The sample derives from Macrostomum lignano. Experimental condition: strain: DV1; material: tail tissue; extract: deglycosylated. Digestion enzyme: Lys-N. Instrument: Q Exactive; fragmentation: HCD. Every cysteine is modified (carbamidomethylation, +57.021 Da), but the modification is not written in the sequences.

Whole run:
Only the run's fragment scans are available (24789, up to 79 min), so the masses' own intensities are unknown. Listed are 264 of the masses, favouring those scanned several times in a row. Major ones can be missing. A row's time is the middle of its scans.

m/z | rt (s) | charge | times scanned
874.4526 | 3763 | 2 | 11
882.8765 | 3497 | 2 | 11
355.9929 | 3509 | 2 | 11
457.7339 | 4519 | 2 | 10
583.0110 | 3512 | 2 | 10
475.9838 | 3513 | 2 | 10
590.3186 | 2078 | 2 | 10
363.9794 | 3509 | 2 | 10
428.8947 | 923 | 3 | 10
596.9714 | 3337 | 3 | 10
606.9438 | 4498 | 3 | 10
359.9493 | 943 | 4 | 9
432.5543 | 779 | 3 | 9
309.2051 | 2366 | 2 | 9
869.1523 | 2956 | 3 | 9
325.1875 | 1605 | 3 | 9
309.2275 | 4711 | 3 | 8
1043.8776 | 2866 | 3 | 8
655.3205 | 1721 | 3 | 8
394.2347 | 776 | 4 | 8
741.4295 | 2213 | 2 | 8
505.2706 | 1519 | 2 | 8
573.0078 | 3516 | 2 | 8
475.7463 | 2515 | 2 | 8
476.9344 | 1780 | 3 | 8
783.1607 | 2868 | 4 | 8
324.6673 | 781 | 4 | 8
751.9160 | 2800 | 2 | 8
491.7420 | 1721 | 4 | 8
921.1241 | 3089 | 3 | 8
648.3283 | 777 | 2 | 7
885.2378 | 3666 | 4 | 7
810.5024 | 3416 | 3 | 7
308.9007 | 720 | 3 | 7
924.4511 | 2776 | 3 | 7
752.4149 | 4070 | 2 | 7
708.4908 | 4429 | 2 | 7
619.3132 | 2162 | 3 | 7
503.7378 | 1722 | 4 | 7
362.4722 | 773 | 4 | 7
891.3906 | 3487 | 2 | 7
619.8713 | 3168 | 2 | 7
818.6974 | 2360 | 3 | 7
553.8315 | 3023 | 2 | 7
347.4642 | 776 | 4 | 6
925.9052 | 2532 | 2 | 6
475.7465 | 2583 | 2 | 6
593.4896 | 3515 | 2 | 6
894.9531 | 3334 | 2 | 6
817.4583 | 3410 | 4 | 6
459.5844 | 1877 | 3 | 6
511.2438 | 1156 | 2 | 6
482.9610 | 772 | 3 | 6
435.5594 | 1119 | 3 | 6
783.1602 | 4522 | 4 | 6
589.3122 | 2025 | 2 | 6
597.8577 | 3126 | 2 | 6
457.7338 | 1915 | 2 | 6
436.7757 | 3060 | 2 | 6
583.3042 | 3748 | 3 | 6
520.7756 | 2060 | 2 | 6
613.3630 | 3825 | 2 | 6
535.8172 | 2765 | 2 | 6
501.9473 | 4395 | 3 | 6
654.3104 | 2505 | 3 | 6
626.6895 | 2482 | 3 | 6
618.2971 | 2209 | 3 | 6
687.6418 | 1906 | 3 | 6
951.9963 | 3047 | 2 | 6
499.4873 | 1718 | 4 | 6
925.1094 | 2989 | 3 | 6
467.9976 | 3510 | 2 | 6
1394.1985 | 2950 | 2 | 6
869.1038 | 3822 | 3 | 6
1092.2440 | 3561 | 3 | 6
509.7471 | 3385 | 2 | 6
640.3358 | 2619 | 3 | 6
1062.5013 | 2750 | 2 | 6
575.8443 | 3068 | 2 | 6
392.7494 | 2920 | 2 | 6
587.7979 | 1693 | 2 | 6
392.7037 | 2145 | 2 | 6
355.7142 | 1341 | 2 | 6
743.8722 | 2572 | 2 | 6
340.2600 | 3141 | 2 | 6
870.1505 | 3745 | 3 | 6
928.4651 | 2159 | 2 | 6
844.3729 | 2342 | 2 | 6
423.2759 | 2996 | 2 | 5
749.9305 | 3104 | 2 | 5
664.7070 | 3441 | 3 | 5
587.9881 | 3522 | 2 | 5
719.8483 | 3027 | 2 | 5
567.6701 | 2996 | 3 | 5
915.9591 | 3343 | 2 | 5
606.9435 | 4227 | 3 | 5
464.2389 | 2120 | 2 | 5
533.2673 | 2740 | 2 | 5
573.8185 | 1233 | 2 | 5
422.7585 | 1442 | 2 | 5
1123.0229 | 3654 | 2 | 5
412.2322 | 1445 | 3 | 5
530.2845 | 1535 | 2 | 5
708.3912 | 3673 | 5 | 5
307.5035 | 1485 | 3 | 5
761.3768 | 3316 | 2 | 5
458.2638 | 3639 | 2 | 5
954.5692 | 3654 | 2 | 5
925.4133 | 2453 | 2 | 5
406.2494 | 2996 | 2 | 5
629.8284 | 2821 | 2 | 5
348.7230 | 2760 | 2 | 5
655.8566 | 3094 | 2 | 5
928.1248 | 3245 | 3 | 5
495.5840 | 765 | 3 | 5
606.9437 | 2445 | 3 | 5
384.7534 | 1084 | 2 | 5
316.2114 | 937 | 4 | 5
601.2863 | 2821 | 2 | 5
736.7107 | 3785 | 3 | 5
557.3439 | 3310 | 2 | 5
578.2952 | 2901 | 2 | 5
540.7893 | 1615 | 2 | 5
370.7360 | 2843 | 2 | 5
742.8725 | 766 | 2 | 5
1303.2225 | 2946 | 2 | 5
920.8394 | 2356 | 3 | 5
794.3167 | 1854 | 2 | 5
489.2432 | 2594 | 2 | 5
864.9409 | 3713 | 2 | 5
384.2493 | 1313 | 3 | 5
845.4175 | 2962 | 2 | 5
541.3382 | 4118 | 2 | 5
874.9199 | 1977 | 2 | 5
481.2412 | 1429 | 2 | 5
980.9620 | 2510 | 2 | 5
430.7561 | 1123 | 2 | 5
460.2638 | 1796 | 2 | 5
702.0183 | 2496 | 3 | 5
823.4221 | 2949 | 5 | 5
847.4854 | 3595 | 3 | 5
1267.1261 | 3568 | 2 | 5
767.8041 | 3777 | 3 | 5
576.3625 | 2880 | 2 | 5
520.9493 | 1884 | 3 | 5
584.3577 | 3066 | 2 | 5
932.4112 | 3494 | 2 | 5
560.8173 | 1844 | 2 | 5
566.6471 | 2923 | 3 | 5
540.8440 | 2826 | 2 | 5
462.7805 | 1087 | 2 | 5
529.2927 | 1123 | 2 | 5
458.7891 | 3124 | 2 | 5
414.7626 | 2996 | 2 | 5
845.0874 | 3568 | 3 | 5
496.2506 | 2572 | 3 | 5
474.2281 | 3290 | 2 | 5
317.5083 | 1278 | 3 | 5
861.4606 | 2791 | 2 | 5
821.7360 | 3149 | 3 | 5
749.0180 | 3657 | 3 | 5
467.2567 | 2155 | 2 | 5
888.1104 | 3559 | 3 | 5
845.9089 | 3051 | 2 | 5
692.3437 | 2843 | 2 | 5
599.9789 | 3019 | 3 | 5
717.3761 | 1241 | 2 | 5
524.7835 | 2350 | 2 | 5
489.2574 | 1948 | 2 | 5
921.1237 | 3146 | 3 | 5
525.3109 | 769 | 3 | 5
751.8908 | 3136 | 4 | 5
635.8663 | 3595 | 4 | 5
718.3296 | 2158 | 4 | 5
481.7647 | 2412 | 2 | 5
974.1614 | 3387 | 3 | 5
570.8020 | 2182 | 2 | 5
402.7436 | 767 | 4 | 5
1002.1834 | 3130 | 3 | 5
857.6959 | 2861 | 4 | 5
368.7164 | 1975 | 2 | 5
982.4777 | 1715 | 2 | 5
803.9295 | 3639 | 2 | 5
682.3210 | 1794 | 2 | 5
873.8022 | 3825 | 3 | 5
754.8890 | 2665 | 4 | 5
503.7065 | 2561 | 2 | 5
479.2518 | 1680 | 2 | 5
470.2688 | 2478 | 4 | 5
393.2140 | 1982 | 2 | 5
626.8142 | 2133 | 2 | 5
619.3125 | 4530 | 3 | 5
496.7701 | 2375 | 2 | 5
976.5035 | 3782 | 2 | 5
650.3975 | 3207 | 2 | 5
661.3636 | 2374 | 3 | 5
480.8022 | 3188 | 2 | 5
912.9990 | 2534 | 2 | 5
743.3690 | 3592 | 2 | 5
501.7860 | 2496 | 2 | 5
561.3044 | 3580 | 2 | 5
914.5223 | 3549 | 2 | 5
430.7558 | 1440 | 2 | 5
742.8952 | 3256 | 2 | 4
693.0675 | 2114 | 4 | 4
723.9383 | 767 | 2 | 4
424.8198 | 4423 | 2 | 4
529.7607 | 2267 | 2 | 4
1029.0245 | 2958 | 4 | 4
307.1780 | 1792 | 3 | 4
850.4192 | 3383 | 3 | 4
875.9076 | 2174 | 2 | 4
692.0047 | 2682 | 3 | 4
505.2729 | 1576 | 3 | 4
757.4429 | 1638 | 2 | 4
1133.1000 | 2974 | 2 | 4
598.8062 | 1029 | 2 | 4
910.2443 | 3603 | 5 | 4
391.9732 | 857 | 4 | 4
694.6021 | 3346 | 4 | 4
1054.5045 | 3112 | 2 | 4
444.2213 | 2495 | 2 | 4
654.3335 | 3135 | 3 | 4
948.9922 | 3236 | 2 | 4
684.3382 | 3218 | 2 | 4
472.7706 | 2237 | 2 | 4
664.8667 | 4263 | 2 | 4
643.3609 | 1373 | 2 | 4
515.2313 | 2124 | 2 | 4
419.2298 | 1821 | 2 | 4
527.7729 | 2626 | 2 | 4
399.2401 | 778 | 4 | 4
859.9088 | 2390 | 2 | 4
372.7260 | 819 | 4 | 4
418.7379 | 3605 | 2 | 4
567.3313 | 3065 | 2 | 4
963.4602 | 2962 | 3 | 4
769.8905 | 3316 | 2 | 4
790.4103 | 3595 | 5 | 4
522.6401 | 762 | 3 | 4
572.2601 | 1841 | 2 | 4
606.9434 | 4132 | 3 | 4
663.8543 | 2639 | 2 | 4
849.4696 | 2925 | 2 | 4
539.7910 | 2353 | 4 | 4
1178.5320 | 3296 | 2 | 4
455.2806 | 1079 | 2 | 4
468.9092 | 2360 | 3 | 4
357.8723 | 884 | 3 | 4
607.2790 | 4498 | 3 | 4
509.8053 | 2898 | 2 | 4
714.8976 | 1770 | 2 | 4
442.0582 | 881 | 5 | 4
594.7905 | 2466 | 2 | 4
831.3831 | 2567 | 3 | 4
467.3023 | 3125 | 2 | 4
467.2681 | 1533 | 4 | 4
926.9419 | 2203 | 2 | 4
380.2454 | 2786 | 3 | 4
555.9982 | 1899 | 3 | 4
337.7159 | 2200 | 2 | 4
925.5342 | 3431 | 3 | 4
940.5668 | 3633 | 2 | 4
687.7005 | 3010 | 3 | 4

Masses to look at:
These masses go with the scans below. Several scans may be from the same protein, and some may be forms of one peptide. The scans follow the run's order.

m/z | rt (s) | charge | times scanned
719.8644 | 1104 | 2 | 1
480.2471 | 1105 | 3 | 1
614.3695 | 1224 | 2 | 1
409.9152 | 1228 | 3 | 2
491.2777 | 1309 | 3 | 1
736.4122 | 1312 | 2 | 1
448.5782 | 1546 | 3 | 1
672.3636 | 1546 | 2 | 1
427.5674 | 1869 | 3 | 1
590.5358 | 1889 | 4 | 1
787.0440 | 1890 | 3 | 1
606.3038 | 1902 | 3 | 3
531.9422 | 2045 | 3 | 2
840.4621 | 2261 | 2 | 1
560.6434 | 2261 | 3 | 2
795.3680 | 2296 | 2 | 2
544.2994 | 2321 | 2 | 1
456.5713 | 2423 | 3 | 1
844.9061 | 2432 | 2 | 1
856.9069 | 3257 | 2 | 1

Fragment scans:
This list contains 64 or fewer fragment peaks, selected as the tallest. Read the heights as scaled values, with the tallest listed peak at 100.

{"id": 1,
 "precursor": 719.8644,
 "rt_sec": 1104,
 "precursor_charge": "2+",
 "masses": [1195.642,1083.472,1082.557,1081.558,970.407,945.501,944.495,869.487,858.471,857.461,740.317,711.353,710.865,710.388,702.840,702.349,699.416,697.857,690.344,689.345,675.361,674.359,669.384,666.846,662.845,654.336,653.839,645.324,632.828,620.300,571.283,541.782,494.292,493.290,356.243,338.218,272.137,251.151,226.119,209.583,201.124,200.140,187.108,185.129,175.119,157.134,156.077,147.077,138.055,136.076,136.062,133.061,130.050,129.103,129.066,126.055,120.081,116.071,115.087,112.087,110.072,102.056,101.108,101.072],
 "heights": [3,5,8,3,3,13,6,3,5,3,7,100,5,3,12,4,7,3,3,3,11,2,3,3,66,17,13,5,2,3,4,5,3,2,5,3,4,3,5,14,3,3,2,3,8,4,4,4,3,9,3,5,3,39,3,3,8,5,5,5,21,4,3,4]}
Suggested sequence: KARLTEGCSFRN (probable)
Matched peaks:
101.11 a1
102.06 E immonium
112.09 R-NH3 immonium
120.08 F immonium
133.06 y1
200.14 b2
272.14 y2-NH3
356.24 b3
620.30 y10++
645.32 b11-NH3++
653.84 b11++
654.34 b11++ M+1
699.42 b6
710.87 prec-H2O++
711.35 prec-NH3++
740.32 y6
970.41 y8

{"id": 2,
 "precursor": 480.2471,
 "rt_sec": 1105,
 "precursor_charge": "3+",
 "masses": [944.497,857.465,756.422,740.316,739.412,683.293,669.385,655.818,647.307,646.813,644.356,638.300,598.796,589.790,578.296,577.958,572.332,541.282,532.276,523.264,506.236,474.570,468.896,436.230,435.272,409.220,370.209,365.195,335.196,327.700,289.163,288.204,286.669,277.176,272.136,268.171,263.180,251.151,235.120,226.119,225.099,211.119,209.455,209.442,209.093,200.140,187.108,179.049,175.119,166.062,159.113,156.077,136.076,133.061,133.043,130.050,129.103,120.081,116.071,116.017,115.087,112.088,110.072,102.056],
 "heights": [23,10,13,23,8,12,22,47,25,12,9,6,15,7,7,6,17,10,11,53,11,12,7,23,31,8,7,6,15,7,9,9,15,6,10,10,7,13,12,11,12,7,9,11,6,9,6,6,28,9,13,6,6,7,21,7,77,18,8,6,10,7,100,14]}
The same neutral mass as scan 1, in a different charge state and at about the same time. The peaks in common include that scan's b2, y1 and y6.
Suggested sequence: KARLTEGCSFRN (confident)
Matched peaks:
102.06 E immonium
112.09 R-NH3 immonium
120.08 F immonium
133.04 C(cam) immonium
133.06 y1
200.14 b2
272.14 y2-NH3
277.18 b5-NH3++
289.16 y2
370.21 b7-NH3++
436.23 y3
474.57 prec-NH3+++
506.24 y4-NH3
523.26 y4
646.81 y11-H2O++
647.31 y11-NH3++
655.82 y11++
683.29 y5
739.41 b7-NH3
740.32 y6

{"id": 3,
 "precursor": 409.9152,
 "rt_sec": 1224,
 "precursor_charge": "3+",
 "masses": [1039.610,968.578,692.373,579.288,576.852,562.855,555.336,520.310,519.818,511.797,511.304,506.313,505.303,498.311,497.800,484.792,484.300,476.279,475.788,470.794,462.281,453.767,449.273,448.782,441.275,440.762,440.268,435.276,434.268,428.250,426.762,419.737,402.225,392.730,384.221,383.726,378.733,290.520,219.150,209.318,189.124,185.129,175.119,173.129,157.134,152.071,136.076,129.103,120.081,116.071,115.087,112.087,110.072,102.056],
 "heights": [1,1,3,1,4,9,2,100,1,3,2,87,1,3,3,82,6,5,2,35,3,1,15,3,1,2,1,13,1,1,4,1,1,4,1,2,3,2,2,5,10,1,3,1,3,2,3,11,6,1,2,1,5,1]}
Suggested sequence: KRARANSLAALG (probable)
Matched peaks:
112.09 R-NH3 immonium
157.13 LA-CO internal
185.13 LA internal
189.12 y2
383.73 b7-H2O++
384.22 b7-NH3++
392.73 b7++
440.27 b8-H2O++
440.76 b8-NH3++
449.27 b8++
475.79 b9-H2O++
476.28 b9-NH3++
484.79 b9++
511.30 b10-H2O++
511.80 b10-NH3++
520.31 b10++
576.85 b11++
968.58 b9
1039.61 b10

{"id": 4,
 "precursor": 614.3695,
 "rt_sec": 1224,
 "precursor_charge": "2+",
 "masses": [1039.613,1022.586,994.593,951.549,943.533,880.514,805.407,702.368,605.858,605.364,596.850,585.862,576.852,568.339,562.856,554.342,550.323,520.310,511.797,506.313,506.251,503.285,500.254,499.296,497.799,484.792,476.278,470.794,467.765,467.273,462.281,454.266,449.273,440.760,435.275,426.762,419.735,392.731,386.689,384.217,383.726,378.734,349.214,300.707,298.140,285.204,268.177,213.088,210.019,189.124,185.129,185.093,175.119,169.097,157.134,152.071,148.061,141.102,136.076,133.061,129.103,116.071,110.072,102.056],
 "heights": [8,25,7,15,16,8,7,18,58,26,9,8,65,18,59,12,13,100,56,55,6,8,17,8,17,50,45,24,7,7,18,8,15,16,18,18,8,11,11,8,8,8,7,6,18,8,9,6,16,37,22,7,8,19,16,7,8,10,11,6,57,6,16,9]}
The same neutral mass as scan 3, in a different charge state and at about the same time. Shared peaks include scan 3's b7++, b8++, b9++, b10, b10++, b11++ and y2.
Suggested sequence: KRARANSLAALG (confident)
Matched peaks:
157.13 LA-CO internal
185.13 LA internal
189.12 y2
268.18 b2-NH3
285.20 b2
349.21 b6++
383.73 b7-H2O++
384.22 b7-NH3++
392.73 b7++
440.76 b8-NH3++
449.27 b8++
476.28 b9-NH3++
484.79 b9++
511.80 b10-NH3++
520.31 b10++
550.32 y11++
568.34 b11-NH3++
576.85 b11++
605.36 prec-H2O++
605.86 prec-NH3++
880.51 b8-NH3
943.53 y10
951.55 b9-NH3
1022.59 b10-NH3
1039.61 b10

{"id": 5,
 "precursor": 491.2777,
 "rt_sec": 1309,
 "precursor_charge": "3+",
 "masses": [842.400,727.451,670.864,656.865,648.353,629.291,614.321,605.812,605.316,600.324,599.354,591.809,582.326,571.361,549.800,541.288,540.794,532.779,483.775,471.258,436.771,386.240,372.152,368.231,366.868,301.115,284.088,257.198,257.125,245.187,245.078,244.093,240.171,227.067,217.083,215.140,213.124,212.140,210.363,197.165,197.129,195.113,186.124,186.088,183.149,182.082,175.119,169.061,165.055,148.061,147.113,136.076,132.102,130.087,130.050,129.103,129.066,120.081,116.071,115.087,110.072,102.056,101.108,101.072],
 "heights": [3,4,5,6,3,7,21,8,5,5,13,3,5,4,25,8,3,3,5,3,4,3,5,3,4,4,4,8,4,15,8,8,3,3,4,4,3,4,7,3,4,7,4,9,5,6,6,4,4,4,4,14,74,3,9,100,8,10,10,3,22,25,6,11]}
Suggested sequence: KKENVKAGQDELL (confident)
Matched peaks:
101.07 Q immonium
101.11 a1
102.06 E immonium
129.07 AG internal
129.10 b2++
132.10 y1
186.09 GQ internal
217.08 DE-CO internal
227.07 DE-H2O internal
240.17 b2-NH3
244.09 EN internal
245.08 DE internal
245.19 y2
257.13 AGQ internal
257.20 b2
301.12 GQD internal
368.23 b3-H2O
372.15 AGQD internal
386.24 b3
471.26 KENV internal
483.78 b9-NH3++
540.79 b10-H2O++
541.29 b10-NH3++
549.80 b10++
571.36 a5
582.33 b5-NH3
599.35 b5
605.32 b11-H2O++
605.81 b11-NH3++
614.32 b11++
670.86 b12++
727.45 b6

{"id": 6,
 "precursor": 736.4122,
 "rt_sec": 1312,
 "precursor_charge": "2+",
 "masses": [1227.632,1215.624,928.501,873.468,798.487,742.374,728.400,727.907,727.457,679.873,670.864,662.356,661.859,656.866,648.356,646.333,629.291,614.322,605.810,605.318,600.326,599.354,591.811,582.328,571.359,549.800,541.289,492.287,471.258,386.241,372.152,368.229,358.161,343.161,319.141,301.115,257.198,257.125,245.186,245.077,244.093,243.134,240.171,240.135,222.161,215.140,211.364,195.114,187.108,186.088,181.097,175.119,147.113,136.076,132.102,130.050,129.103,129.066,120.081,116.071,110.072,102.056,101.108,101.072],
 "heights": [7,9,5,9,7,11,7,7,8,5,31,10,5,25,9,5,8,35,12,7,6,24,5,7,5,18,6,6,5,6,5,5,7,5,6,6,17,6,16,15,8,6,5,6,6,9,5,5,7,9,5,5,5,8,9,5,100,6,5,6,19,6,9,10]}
Same neutral mass as scan 5, at another charge and at about the same time. Recurring here: scan 5's b2, b3, b5, b10++, b11++, b12++, y1 and y2.
Suggested sequence: KKENVKAGQDELL (confident)
Matched peaks:
101.07 Q immonium
101.11 a1
102.06 E immonium
129.07 AG internal
132.10 y1
186.09 GQ internal
215.14 EL-CO internal
240.17 b2-NH3
243.13 EL internal
244.09 EN internal
245.08 DE internal
245.19 y2
257.13 AGQ internal
257.20 b2
301.12 GQD internal
343.16 ENV internal
358.16 DEL internal
368.23 b3-H2O
372.15 AGQD internal
386.24 b3
471.26 KENV internal
492.29 b9++
541.29 b10-NH3++
549.80 b10++
571.36 a5
582.33 b5-NH3
599.35 b5
605.32 b11-H2O++
605.81 b11-NH3++
614.32 b11++
661.86 b12-H2O++
662.36 b12-NH3++
670.86 b12++
798.49 b7
873.47 y8
1215.62 y11
1227.63 b11

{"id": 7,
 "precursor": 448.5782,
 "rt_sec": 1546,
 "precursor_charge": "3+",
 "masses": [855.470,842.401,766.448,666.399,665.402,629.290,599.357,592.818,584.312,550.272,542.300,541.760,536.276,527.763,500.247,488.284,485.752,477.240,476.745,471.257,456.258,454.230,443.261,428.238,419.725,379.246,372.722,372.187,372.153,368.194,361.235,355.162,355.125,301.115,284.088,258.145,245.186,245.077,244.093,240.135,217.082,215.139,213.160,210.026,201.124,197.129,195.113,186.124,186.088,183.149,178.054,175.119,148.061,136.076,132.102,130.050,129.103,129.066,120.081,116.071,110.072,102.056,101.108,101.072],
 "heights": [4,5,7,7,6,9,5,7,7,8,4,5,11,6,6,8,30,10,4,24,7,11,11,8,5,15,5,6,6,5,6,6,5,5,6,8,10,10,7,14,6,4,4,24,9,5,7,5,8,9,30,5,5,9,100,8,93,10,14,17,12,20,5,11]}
Against scan 6, the neutral mass is about 128.10 Da lighter. Recurring here: that scan's y1 and y2. Shifted by that mass, divided by the ion's charge: that scan's b3 to 258.15 (b2 here), b5 to 471.26 (b4 here), b9++ to 428.24 (b8++ here), b10++ to 485.75 (b9++ here), b11++ to 550.27 (b10++ here).
Suggested sequence: KENVKAGQDELL (confident)
Matched peaks:
101.07 Q immonium
101.11 a1
102.06 E immonium
132.10 y1
240.14 b2-H2O
245.19 y2
258.15 b2
301.12 GQD internal
355.16 b3-NH3
372.15 AGQD internal
372.19 b3
419.73 b8-NH3++
428.24 b8++
443.26 a4
454.23 b4-NH3
471.26 b4
476.75 b9-H2O++
477.24 b9-NH3++
485.75 b9++
541.76 b10-NH3++
550.27 b10++
599.36 b5
855.47 b8

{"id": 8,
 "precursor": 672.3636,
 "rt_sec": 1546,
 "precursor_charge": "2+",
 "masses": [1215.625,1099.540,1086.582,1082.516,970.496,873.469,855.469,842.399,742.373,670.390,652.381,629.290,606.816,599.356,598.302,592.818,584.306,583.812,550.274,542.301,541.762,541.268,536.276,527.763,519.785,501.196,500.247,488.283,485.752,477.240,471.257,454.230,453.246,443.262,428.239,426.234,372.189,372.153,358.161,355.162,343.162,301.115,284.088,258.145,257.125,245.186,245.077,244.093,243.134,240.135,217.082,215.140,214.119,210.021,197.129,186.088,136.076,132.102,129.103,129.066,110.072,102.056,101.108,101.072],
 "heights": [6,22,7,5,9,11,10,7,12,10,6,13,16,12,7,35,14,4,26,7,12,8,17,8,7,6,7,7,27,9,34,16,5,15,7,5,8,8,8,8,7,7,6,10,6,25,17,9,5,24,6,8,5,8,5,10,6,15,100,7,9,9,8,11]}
The same neutral mass as scan 7, in a different charge state and at about the same time. Recurring here: that scan's b4, b5, b8, b8++, b9++, b10++, y1 and y2.
Suggested sequence: KENVKAGQDELL (confident)
Matched peaks:
101.07 Q immonium
101.11 a1
102.06 E immonium
129.07 AG internal
132.10 y1
186.09 GQ internal
214.12 NV internal
215.14 EL-CO internal
217.08 DE-CO internal
240.14 b2-H2O
243.13 EL internal
244.09 EN internal
245.08 DE internal
245.19 y2
257.13 AGQ internal
258.15 b2
301.12 GQD internal
343.16 ENV internal
355.16 b3-NH3
358.16 DEL internal
372.15 AGQD internal
372.19 b3
428.24 b8++
443.26 a4
453.25 b4-H2O
454.23 b4-NH3
471.26 b4
477.24 b9-NH3++
485.75 b9++
541.27 b10-H2O++
541.76 b10-NH3++
550.27 b10++
598.30 b11-NH3++
599.36 b5
606.82 b11++
652.38 b6-H2O
670.39 b6
855.47 b8
873.47 y8
970.50 b9
1082.52 b10-NH3
1086.58 y10
1099.54 b10
1215.63 y11

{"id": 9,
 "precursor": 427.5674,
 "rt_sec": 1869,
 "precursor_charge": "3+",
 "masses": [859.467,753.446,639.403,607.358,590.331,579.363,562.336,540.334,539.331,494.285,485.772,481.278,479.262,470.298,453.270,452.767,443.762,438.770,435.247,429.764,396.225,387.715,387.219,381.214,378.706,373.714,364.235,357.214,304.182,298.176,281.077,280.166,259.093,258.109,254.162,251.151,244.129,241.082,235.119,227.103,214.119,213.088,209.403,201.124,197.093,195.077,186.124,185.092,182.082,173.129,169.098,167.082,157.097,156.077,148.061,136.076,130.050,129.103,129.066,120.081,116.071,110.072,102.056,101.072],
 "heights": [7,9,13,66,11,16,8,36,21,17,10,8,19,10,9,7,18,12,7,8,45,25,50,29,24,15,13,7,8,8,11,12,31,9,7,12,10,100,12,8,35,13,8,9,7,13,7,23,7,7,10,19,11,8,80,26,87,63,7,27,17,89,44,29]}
Suggested sequence: KDLLHPSLTQE (confident)
Matched peaks:
101.07 Q immonium
102.06 E immonium
110.07 H immonium
130.05 y1-H2O
148.06 y1
157.10 PS-CO internal
167.08 PS-H2O internal
173.13 SL-CO internal
185.09 PS internal
201.12 SL internal
227.10 b2-NH3
235.12 HP internal
244.13 b2
251.15 LH internal
258.11 y2-H2O
259.09 y2-NH3
280.17 PSL-H2O internal
298.18 PSL internal
304.18 b5++
357.21 b3
364.24 LLH internal
387.22 b7-H2O++
387.72 b7-NH3++
396.23 b7++
443.76 b8-H2O++
452.77 b8++
453.27 b4-NH3
470.30 b4
479.26 DLLH internal
494.29 b9-H2O++
579.36 a5
590.33 b5-NH3
607.36 b5

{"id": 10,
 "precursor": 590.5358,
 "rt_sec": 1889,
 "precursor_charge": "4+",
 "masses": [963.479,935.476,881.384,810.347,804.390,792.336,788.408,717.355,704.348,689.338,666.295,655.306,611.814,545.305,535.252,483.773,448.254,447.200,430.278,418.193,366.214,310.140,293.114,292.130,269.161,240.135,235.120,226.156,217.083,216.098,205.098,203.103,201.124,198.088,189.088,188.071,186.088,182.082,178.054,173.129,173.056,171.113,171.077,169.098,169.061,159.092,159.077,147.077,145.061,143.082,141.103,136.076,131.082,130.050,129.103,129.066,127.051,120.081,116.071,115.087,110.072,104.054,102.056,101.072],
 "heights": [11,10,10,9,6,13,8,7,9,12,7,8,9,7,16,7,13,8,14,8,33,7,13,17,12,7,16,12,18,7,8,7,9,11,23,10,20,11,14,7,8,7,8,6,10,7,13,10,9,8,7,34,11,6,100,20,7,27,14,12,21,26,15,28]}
Suggested sequence: KYEGGMGSAAGQSSLFVKNHQY (confident)
Matched peaks:
101.07 Q immonium
102.06 E immonium
104.05 M immonium
110.07 H immonium
120.08 F immonium
136.08 Y immonium
182.08 y1
198.09 GSA-H2O internal
216.10 GSA internal
292.13 y2-H2O
293.11 y2-NH3
310.14 y2
447.20 y3
535.25 b5
611.81 y10++
666.30 b6
689.34 y5
788.41 y6
792.34 b8-H2O
810.35 b8
881.38 b9
935.48 y7

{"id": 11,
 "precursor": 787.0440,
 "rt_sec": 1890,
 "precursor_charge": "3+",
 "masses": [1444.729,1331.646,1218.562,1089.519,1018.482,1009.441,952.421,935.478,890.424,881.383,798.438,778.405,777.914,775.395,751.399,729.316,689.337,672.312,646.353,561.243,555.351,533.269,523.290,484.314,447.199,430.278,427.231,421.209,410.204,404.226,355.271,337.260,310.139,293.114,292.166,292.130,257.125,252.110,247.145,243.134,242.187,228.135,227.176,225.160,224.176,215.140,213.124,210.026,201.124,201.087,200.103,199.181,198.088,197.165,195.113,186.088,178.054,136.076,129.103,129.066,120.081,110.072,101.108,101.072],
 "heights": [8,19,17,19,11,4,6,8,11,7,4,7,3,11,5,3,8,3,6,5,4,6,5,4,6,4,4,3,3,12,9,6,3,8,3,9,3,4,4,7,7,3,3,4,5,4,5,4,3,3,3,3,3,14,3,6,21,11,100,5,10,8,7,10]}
Same neutral mass as scan 10, at another charge and at about the same time. Recurring here: scan 10's b9, y2, y3, y5 and y7.
Suggested sequence: KYEGGMGSAAGQSSLFVKNHQY (confident)
Matched peaks:
101.07 Q immonium
101.11 a1
110.07 H immonium
120.08 F immonium
136.08 Y immonium
200.10 AAG internal
257.13 AGQ internal
292.13 y2-H2O
292.17 b2
293.11 y2-NH3
310.14 y2
421.21 b3
447.20 y3
561.24 y4
672.31 y5-NH3
689.34 y5
775.40 y14++
881.38 b9
935.48 y7
952.42 b10
1009.44 b11
1089.52 b21++
Probable second peptide in the scan: KLLEAQDELESARA (2+), giving b2 242.19, b3 355.27, y4 404.23, b4 484.31, y5 533.27, b5 555.35, y6 646.35, b7 798.44, y8 890.42, y9 1018.48, y11 1218.56, y12 1331.65, y13 1444.73

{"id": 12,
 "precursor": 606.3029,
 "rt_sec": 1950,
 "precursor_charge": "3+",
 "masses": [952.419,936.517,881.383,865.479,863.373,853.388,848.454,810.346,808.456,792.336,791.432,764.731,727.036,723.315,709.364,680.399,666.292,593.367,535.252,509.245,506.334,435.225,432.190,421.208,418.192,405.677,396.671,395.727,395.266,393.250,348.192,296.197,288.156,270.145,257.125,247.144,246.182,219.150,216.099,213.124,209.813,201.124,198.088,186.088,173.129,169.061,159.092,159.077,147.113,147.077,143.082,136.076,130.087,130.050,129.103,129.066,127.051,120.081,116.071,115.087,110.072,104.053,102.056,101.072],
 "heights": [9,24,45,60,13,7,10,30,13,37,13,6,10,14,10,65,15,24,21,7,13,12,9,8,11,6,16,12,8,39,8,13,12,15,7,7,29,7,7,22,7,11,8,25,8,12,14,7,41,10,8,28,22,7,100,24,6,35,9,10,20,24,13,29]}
Relative to scan 11, the neutral mass is about 542.22 Da lighter. Shared peaks include scan 11's b3, b9 and b10. Shifted by that mass: that scan's y5 to 147.11 (y1 here), y7 to 393.25 (y3 here).
Suggested sequence: KYEGGMGSAAGQSSLFVK (confident)
Matched peaks:
101.07 Q immonium
102.06 E immonium
104.05 M immonium
115.09 AA-CO internal
120.08 F immonium
129.07 AG internal
129.10 y1-H2O
130.09 y1-NH3
136.08 Y immonium
143.08 AA internal
147.11 y1
159.08 SA internal
173.13 SL-CO internal
186.09 GQ internal
198.09 QS-H2O internal
201.12 SL internal
216.10 QS internal
219.15 FV-CO internal
246.18 y2
247.14 FV internal
257.13 AGQ internal
270.15 SSL-H2O internal
288.16 SSL internal
348.19 SLF internal
393.25 y3
395.73 y7-H2O++
396.67 b8-H2O++
405.68 b8++
421.21 b3
432.19 b9-H2O++
435.23 SSLF internal
506.33 y4
535.25 b5
593.37 y5
666.29 b6
680.40 y6
723.32 b7
791.43 y7-NH3
792.34 b8-H2O
808.46 y7
810.35 b8
848.45 y8-NH3
853.39 a9
863.37 b9-H2O
865.48 y8
881.38 b9
936.52 y9
952.42 b10

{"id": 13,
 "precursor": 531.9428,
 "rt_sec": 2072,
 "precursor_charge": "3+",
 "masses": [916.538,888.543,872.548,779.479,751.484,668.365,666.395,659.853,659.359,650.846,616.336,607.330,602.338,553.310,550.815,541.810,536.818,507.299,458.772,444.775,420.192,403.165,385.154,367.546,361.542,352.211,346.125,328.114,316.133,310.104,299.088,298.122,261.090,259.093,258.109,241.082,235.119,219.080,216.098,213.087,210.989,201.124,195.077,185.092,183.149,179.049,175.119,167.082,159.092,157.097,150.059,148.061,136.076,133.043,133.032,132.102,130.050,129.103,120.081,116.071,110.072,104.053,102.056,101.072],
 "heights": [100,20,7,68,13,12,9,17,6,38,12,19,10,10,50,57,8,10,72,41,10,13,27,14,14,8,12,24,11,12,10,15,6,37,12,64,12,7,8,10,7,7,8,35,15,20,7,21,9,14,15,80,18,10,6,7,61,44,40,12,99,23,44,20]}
Suggested sequence: PLARDLLHPSMSQE (confident)
Matched peaks:
101.07 Q immonium
102.06 E immonium
104.05 M immonium
110.07 H immonium
130.05 y1-H2O
148.06 y1
157.10 PS-CO internal
167.08 PS-H2O internal
183.15 a2
185.09 PS internal
216.10 SQ internal
219.08 SM internal
235.12 HP internal
258.11 y2-H2O
259.09 y2-NH3
298.12 PSM-H2O internal
316.13 PSM internal
346.13 y3-NH3
403.17 PSMS internal
458.77 b8++
507.30 b9++
541.81 b10-H2O++
550.82 b10++
553.31 b5
607.33 b11-H2O++
616.34 b11++
650.85 b12-H2O++
659.85 b12++
666.40 b6
751.48 a7
779.48 b7
888.54 a8
916.54 b8

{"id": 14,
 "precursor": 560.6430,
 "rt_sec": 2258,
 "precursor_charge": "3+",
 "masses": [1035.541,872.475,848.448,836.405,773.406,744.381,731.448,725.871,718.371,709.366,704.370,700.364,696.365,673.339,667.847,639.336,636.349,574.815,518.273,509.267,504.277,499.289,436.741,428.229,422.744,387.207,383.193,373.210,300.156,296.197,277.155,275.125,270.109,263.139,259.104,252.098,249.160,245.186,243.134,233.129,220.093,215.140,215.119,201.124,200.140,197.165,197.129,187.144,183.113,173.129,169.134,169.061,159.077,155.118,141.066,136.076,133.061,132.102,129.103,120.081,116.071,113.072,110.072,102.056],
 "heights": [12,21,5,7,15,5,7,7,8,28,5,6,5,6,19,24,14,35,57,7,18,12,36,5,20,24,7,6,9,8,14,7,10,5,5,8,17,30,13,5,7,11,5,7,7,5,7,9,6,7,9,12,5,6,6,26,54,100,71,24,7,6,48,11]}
Suggested sequence: KALADHHVYLEGTLL (confident)
Matched peaks:
102.06 E immonium
110.07 H immonium
132.10 y1
136.08 Y immonium
141.07 GT-H2O internal
159.08 GT internal
183.11 b2-NH3
187.14 TL-CO internal
197.13 TL-H2O internal
200.14 b2
215.14 TL internal
243.13 LE internal
245.19 y2
249.16 YL-CO internal
263.14 VY internal
275.13 HH internal
277.16 YL internal
296.20 b3-NH3
300.16 LAD internal
387.21 b7++
428.23 b8-NH3++
436.74 b8++
499.29 b5
509.27 b9-H2O++
518.27 b9++
574.82 b10++
636.35 b6
639.34 b11++
667.85 b12++
709.37 b13-H2O++
718.37 b13++
773.41 b7
872.48 b8
1035.54 b9

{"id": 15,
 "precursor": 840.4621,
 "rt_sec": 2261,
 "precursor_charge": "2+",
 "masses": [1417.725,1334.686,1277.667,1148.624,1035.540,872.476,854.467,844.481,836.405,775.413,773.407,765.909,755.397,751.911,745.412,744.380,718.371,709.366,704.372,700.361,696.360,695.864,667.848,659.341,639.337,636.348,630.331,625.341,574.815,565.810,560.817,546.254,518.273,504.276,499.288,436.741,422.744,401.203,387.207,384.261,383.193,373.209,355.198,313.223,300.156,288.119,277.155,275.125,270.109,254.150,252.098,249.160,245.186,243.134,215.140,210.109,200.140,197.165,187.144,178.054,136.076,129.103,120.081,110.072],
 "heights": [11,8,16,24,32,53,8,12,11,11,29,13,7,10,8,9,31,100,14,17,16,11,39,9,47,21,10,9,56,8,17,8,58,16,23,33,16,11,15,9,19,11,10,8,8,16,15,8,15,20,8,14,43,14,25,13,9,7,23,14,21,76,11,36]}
Same neutral mass as scan 14, in a different charge state and at about the same time. Recurring here: scan 14's b8++, b9, b9++, b10++, b11++, b12++, b13++ and y2.
Suggested sequence: KALADHHVYLEGTLL (confident)
Matched peaks:
110.07 H immonium
136.08 Y immonium
187.14 TL-CO internal
200.14 b2
215.14 TL internal
243.13 LE internal
245.19 y2
249.16 YL-CO internal
270.11 EGT-H2O internal
275.13 HH internal
277.16 YL internal
288.12 EGT internal
300.16 LAD internal
313.22 b3
384.26 b4
387.21 b7++
401.20 LEGT internal
436.74 b8++
499.29 b5
518.27 b9++
565.81 b10-H2O++
574.82 b10++
630.33 b11-H2O++
636.35 b6
639.34 b11++
659.34 b12-NH3++
667.85 b12++
709.37 b13-H2O++
718.37 b13++
745.41 a7
755.40 b7-H2O
765.91 b14-H2O++
773.41 b7
844.48 a8
854.47 b8-H2O
872.48 b8
1035.54 b9
1148.62 b10
1277.67 b11
1334.69 b12
1417.73 b13-H2O

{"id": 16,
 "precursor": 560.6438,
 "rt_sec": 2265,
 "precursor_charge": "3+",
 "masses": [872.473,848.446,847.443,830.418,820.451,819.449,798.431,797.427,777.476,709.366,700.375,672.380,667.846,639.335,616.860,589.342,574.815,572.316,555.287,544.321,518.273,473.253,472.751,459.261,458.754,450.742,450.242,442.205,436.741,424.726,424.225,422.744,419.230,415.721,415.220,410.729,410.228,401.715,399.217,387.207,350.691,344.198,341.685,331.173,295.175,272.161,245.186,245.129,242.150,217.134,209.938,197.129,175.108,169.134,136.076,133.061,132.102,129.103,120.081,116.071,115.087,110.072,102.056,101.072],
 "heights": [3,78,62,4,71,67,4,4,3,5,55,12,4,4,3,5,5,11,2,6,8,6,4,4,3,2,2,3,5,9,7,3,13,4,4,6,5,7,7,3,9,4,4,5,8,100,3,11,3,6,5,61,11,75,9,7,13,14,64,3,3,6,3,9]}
Same neutral mass as scan 15, at another charge and at about the same time. Recurring here: that scan's b7++, b8, b8++, b9++, b10++, b11++, b12++ and y2.
Suggested sequence: KALADHHVYLEGTLL (probable)
Matched peaks:
102.06 E immonium
110.07 H immonium
132.10 y1
136.08 Y immonium
245.19 y2
387.21 b7++
436.74 b8++
518.27 b9++
574.82 b10++
639.34 b11++
667.85 b12++
709.37 b13-H2O++
872.47 b8

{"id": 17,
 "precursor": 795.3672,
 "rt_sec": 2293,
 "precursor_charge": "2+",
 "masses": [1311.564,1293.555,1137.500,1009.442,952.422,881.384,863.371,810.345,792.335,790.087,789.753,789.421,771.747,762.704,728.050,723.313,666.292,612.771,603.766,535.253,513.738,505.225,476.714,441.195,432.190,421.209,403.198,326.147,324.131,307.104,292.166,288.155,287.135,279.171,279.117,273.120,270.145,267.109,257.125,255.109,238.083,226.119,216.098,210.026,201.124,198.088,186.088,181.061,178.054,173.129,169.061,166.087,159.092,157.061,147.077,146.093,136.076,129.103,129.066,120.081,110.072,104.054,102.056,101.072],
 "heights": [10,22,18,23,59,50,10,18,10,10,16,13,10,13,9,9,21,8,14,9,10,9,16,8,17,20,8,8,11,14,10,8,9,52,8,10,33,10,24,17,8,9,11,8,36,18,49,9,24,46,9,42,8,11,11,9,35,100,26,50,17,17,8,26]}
Compared with scan 12, this peptide measures about 227.17 Da lighter. Recurring here: scan 12's b3, b5, b6, b7, b8, b9 and b10. Moved by the same mass: scan 12's y3 to 166.09 (y1 here), y4 to 279.17 (y2 here).
Suggested sequence: KYEGGMGSAAGQSSLF (confident)
Matched peaks:
101.07 Q immonium
102.06 E immonium
104.05 M immonium
120.08 F immonium
129.07 AG internal
136.08 Y immonium
166.09 y1
173.13 SL-CO internal
186.09 GQ internal
198.09 QS-H2O internal
201.12 SL internal
216.10 QS internal
255.11 GQS-H2O internal
257.13 AGQ internal
270.15 SSL-H2O internal
273.12 GQS internal
279.17 y2
287.14 GSAA internal
288.16 SSL internal
292.17 b2
403.20 b3-H2O
421.21 b3
432.19 b9-H2O++
441.20 b9++
476.71 b10++
505.23 b11++
535.25 b5
603.77 b13-H2O++
612.77 b13++
666.29 b6
723.31 b7
792.34 b8-H2O
810.35 b8
863.37 b9-H2O
881.38 b9
952.42 b10
1009.44 b11
1137.50 b12
1293.56 b14-H2O
1311.56 b14

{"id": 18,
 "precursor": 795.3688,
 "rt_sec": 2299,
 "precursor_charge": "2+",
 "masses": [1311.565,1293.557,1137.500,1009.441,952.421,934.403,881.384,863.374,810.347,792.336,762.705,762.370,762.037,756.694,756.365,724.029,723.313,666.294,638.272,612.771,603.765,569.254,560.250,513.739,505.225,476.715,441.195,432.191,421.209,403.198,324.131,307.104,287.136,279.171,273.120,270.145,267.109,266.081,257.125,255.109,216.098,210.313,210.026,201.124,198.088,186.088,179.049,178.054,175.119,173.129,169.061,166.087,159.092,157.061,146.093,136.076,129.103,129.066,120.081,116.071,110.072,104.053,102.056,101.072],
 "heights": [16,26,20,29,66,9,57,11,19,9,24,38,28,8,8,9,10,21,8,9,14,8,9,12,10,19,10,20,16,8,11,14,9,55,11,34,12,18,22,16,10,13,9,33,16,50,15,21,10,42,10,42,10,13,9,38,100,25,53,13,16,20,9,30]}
The same precursor as scan 17 and at about the same time. The peaks in common include that scan's b10++, b11, b11++, b12, b13++, b14, y1 and y2.
Suggested sequence: KYEGGMGSAAGQSSLF (confident)
Matched peaks:
101.07 Q immonium
102.06 E immonium
104.05 M immonium
120.08 F immonium
129.07 AG internal
136.08 Y immonium
166.09 y1
173.13 SL-CO internal
186.09 GQ internal
198.09 QS-H2O internal
201.12 SL internal
216.10 QS internal
255.11 GQS-H2O internal
257.13 AGQ internal
273.12 GQS internal
279.17 y2
287.14 GSAA internal
403.20 b3-H2O
421.21 b3
432.19 b9-H2O++
441.20 b9++
476.72 b10++
505.23 b11++
560.25 b12-H2O++
569.25 b12++
603.77 b13-H2O++
612.77 b13++
666.29 b6
723.31 b7
792.34 b8-H2O
810.35 b8
863.37 b9-H2O
881.38 b9
934.40 b10-H2O
952.42 b10
1009.44 b11
1137.50 b12
1293.56 b14-H2O
1311.57 b14

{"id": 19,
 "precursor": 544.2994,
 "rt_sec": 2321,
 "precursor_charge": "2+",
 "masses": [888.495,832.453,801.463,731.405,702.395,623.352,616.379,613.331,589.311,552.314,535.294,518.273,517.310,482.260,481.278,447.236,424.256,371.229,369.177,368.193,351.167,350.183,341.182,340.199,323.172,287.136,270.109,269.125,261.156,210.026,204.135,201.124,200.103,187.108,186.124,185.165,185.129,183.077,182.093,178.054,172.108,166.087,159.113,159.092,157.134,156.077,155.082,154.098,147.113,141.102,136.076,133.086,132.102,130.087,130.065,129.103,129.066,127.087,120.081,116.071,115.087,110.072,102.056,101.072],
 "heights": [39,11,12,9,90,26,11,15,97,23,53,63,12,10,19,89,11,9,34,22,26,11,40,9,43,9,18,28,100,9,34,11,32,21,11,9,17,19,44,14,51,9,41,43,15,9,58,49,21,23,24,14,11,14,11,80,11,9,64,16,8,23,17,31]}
Suggested sequence: QASVLAAWGGK (confident)
Matched peaks:
101.07 a1
129.10 y1-H2O
130.09 y1-NH3
147.11 y1
157.13 LA-CO internal
159.09 W immonium
172.11 a2
182.09 b2-H2O
183.08 b2-NH3
185.13 LA internal
186.12 y2-H2O
187.11 y2-NH3
200.10 b2
204.14 y2
261.16 y3
269.13 b3-H2O
270.11 b3-NH3
287.14 b3
368.19 b4-H2O
369.18 b4-NH3
371.23 ASVL internal
447.24 y4
481.28 b5-H2O
482.26 b5-NH3
518.27 y5
535.29 prec-H2O++
552.31 b6-H2O
589.31 y6
623.35 b7-H2O
702.40 y7
801.46 y8
888.50 y9

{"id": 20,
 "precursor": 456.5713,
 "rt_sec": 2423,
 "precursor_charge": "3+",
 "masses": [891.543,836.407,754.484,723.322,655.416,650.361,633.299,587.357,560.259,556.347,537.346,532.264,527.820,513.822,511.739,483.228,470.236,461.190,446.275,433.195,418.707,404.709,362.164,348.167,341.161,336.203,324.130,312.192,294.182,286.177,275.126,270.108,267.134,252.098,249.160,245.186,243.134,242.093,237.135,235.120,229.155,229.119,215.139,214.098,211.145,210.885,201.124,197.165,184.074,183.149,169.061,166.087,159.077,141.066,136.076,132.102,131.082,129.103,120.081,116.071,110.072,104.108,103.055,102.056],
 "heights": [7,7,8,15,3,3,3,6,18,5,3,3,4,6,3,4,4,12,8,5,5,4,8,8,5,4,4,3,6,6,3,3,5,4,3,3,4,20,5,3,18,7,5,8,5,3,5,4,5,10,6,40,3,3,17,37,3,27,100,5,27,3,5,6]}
Against scan 14, the neutral mass is about 312.22 Da lighter. Shared peaks include scan 14's y1 and y2. Moved by the same mass, divided by the ion's charge: scan 14's b6 to 324.13 (b3 here), b7 to 461.19 (b4 here), b8 to 560.26 (b5 here), b9 to 723.32 (b6 here), b9++ to 362.16 (b6++ here).
Suggested sequence: ADHHVYLEGTLL (confident)
Matched peaks:
102.06 E immonium
110.07 H immonium
132.10 y1
136.08 Y immonium
159.08 a2
169.06 b2-H2O
245.19 y2
324.13 b3
362.16 b6++
418.71 b7++
433.20 a4
461.19 b4
483.23 b8++
511.74 b9++
532.26 a5
560.26 b5
723.32 b6
836.41 b7

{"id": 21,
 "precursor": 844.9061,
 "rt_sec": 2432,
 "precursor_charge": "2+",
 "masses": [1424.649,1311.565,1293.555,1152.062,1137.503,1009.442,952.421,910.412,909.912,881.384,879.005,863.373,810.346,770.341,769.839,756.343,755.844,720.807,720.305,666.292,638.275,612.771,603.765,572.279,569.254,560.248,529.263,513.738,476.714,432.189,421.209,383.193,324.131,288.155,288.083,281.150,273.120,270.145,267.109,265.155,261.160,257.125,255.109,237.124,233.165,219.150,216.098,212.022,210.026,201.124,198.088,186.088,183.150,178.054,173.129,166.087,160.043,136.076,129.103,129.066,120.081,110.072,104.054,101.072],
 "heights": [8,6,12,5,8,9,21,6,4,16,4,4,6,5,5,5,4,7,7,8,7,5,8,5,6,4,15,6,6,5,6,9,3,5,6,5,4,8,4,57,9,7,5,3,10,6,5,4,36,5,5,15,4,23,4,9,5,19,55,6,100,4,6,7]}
Relative to scan 18, the neutral mass is about 99.07 Da heavier. The peaks in common include scan 18's b9, b10, b10++, b11, b12, b12++, b13++ and b14. Shifted by that mass: that scan's y1 to 265.16 (y2 here).
Suggested sequence: KYEGGMGSAAGQSSLFV (confident)
Matched peaks:
101.07 Q immonium
104.05 M immonium
120.08 F immonium
129.07 AG internal
136.08 Y immonium
173.13 SL-CO internal
186.09 GQ internal
198.09 QS-H2O internal
201.12 SL internal
216.10 QS internal
233.17 LF-CO internal
255.11 GQS-H2O internal
257.13 AGQ internal
261.16 LF internal
265.16 y2
270.15 SSL-H2O internal
273.12 GQS internal
288.16 SSL internal
421.21 b3
432.19 b9-H2O++
476.71 b10++
560.25 b12-H2O++
569.25 b12++
603.77 b13-H2O++
612.77 b13++
666.29 b6
810.35 b8
863.37 b9-H2O
881.38 b9
952.42 b10
1009.44 b11
1137.50 b12
1293.56 b14-H2O
1311.57 b14
1424.65 b15

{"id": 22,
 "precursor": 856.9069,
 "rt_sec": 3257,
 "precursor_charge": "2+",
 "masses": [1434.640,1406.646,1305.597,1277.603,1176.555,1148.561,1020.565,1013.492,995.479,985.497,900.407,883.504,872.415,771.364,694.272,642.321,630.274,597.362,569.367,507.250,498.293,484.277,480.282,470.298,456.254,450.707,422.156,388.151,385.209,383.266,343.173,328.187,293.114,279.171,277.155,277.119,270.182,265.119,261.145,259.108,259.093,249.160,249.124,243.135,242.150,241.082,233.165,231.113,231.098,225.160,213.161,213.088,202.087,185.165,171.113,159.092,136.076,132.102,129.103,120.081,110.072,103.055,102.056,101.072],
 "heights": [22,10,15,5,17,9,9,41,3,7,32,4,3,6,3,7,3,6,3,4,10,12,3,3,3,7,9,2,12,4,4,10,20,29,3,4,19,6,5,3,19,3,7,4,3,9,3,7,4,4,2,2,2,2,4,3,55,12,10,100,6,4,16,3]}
Suggested sequence: RGEIGEEELYEEFL (confident)
Matched peaks:
102.06 E immonium
120.08 F immonium
132.10 y1
136.08 Y immonium
171.11 IG internal
231.10 EE-CO internal
241.08 EE-H2O internal
243.14 EI internal
249.12 EF-CO internal
249.16 LY-CO internal
259.09 EE internal
259.11 EF-H2O internal
265.12 YE-CO internal
277.12 EF internal
277.16 LY internal
279.17 y2
293.11 YE internal
343.17 b3
422.16 YEE internal
450.71 b8++
456.25 b4
507.25 b9++
642.32 b6
771.36 b7
872.42 a8
900.41 b8
985.50 a9
995.48 b9-H2O
1013.49 b9
1148.56 a10
1176.56 b10
1277.60 a11
1305.60 b11
1406.65 a12
1434.64 b12

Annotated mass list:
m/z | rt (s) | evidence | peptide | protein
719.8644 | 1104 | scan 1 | KARLTEGCSFRN | 40S ribosomal protein S27 (A0A267DET7)
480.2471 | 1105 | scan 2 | KARLTEGCSFRN | 40S ribosomal protein S27 (A0A267DET7)
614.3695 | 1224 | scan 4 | KRARANSLAALG | Fructose-bisphosphate aldolase (A0A1I8GQU2)
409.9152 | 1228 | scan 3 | KRARANSLAALG | Fructose-bisphosphate aldolase (A0A1I8GQU2)
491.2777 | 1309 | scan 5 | KKENVKAGQDELL | Fructose-bisphosphate aldolase (A0A1I8GQU2)
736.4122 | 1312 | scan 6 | KKENVKAGQDELL | Fructose-bisphosphate aldolase (A0A1I8GQU2)
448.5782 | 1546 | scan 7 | KENVKAGQDELL | Fructose-bisphosphate aldolase (A0A1I8GQU2)
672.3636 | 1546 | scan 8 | KENVKAGQDELL | Fructose-bisphosphate aldolase (A0A1I8GQU2)
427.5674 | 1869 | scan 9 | KDLLHPSLTQE | 40S ribosomal protein S27 (A0A267DET7)
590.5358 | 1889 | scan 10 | KYEGGMGSAAGQSSLFVKNHQY | Fructose-bisphosphate aldolase (A0A1I8GQU2)
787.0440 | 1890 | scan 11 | KYEGGMGSAAGQSSLFVKNHQY | Fructose-bisphosphate aldolase (A0A1I8GQU2)
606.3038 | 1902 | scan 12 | KYEGGMGSAAGQSSLFVK | Fructose-bisphosphate aldolase (A0A1I8GQU2)
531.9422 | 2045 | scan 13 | PLARDLLHPSMSQE | a variant or close relative of 40S ribosomal protein S27 (A0A267DET7)
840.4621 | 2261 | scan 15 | KALADHHVYLEGTLL | Fructose-bisphosphate aldolase (A0A1I8GQU2)
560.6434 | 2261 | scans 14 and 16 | KALADHHVYLEGTLL | Fructose-bisphosphate aldolase (A0A1I8GQU2)
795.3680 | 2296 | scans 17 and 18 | KYEGGMGSAAGQSSLF | Fructose-bisphosphate aldolase (A0A1I8GQU2)
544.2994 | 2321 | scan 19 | QASVLAAWGGK | Fructose-bisphosphate aldolase (A0A1I8GQU2)
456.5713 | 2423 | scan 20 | ADHHVYLEGTLL | Fructose-bisphosphate aldolase (A0A1I8GQU2)
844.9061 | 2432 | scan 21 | KYEGGMGSAAGQSSLFV | Fructose-bisphosphate aldolase (A0A1I8GQU2)
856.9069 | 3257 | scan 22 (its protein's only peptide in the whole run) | RGEIGEEELYEEFL | DUF3456 domain-containing protein (A0A1I8JMN8) (rests on one peptide)

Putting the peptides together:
- Scans 1, 2, 9 and 13: 3 peptides of 40S ribosomal protein S27 (BOX15_Mlig010863g2, A0A267DET7) or of its close relatives.
- Scans 3, 4, 5, 6, 7, 8, 10, 11, 12, 14, 15, 16, 17, 18, 19, 20 and 21: 10 peptides of Fructose-bisphosphate aldolase (A0A1I8GQU2). These scans cover residues 215-229 and 307-363 of its 363 residues.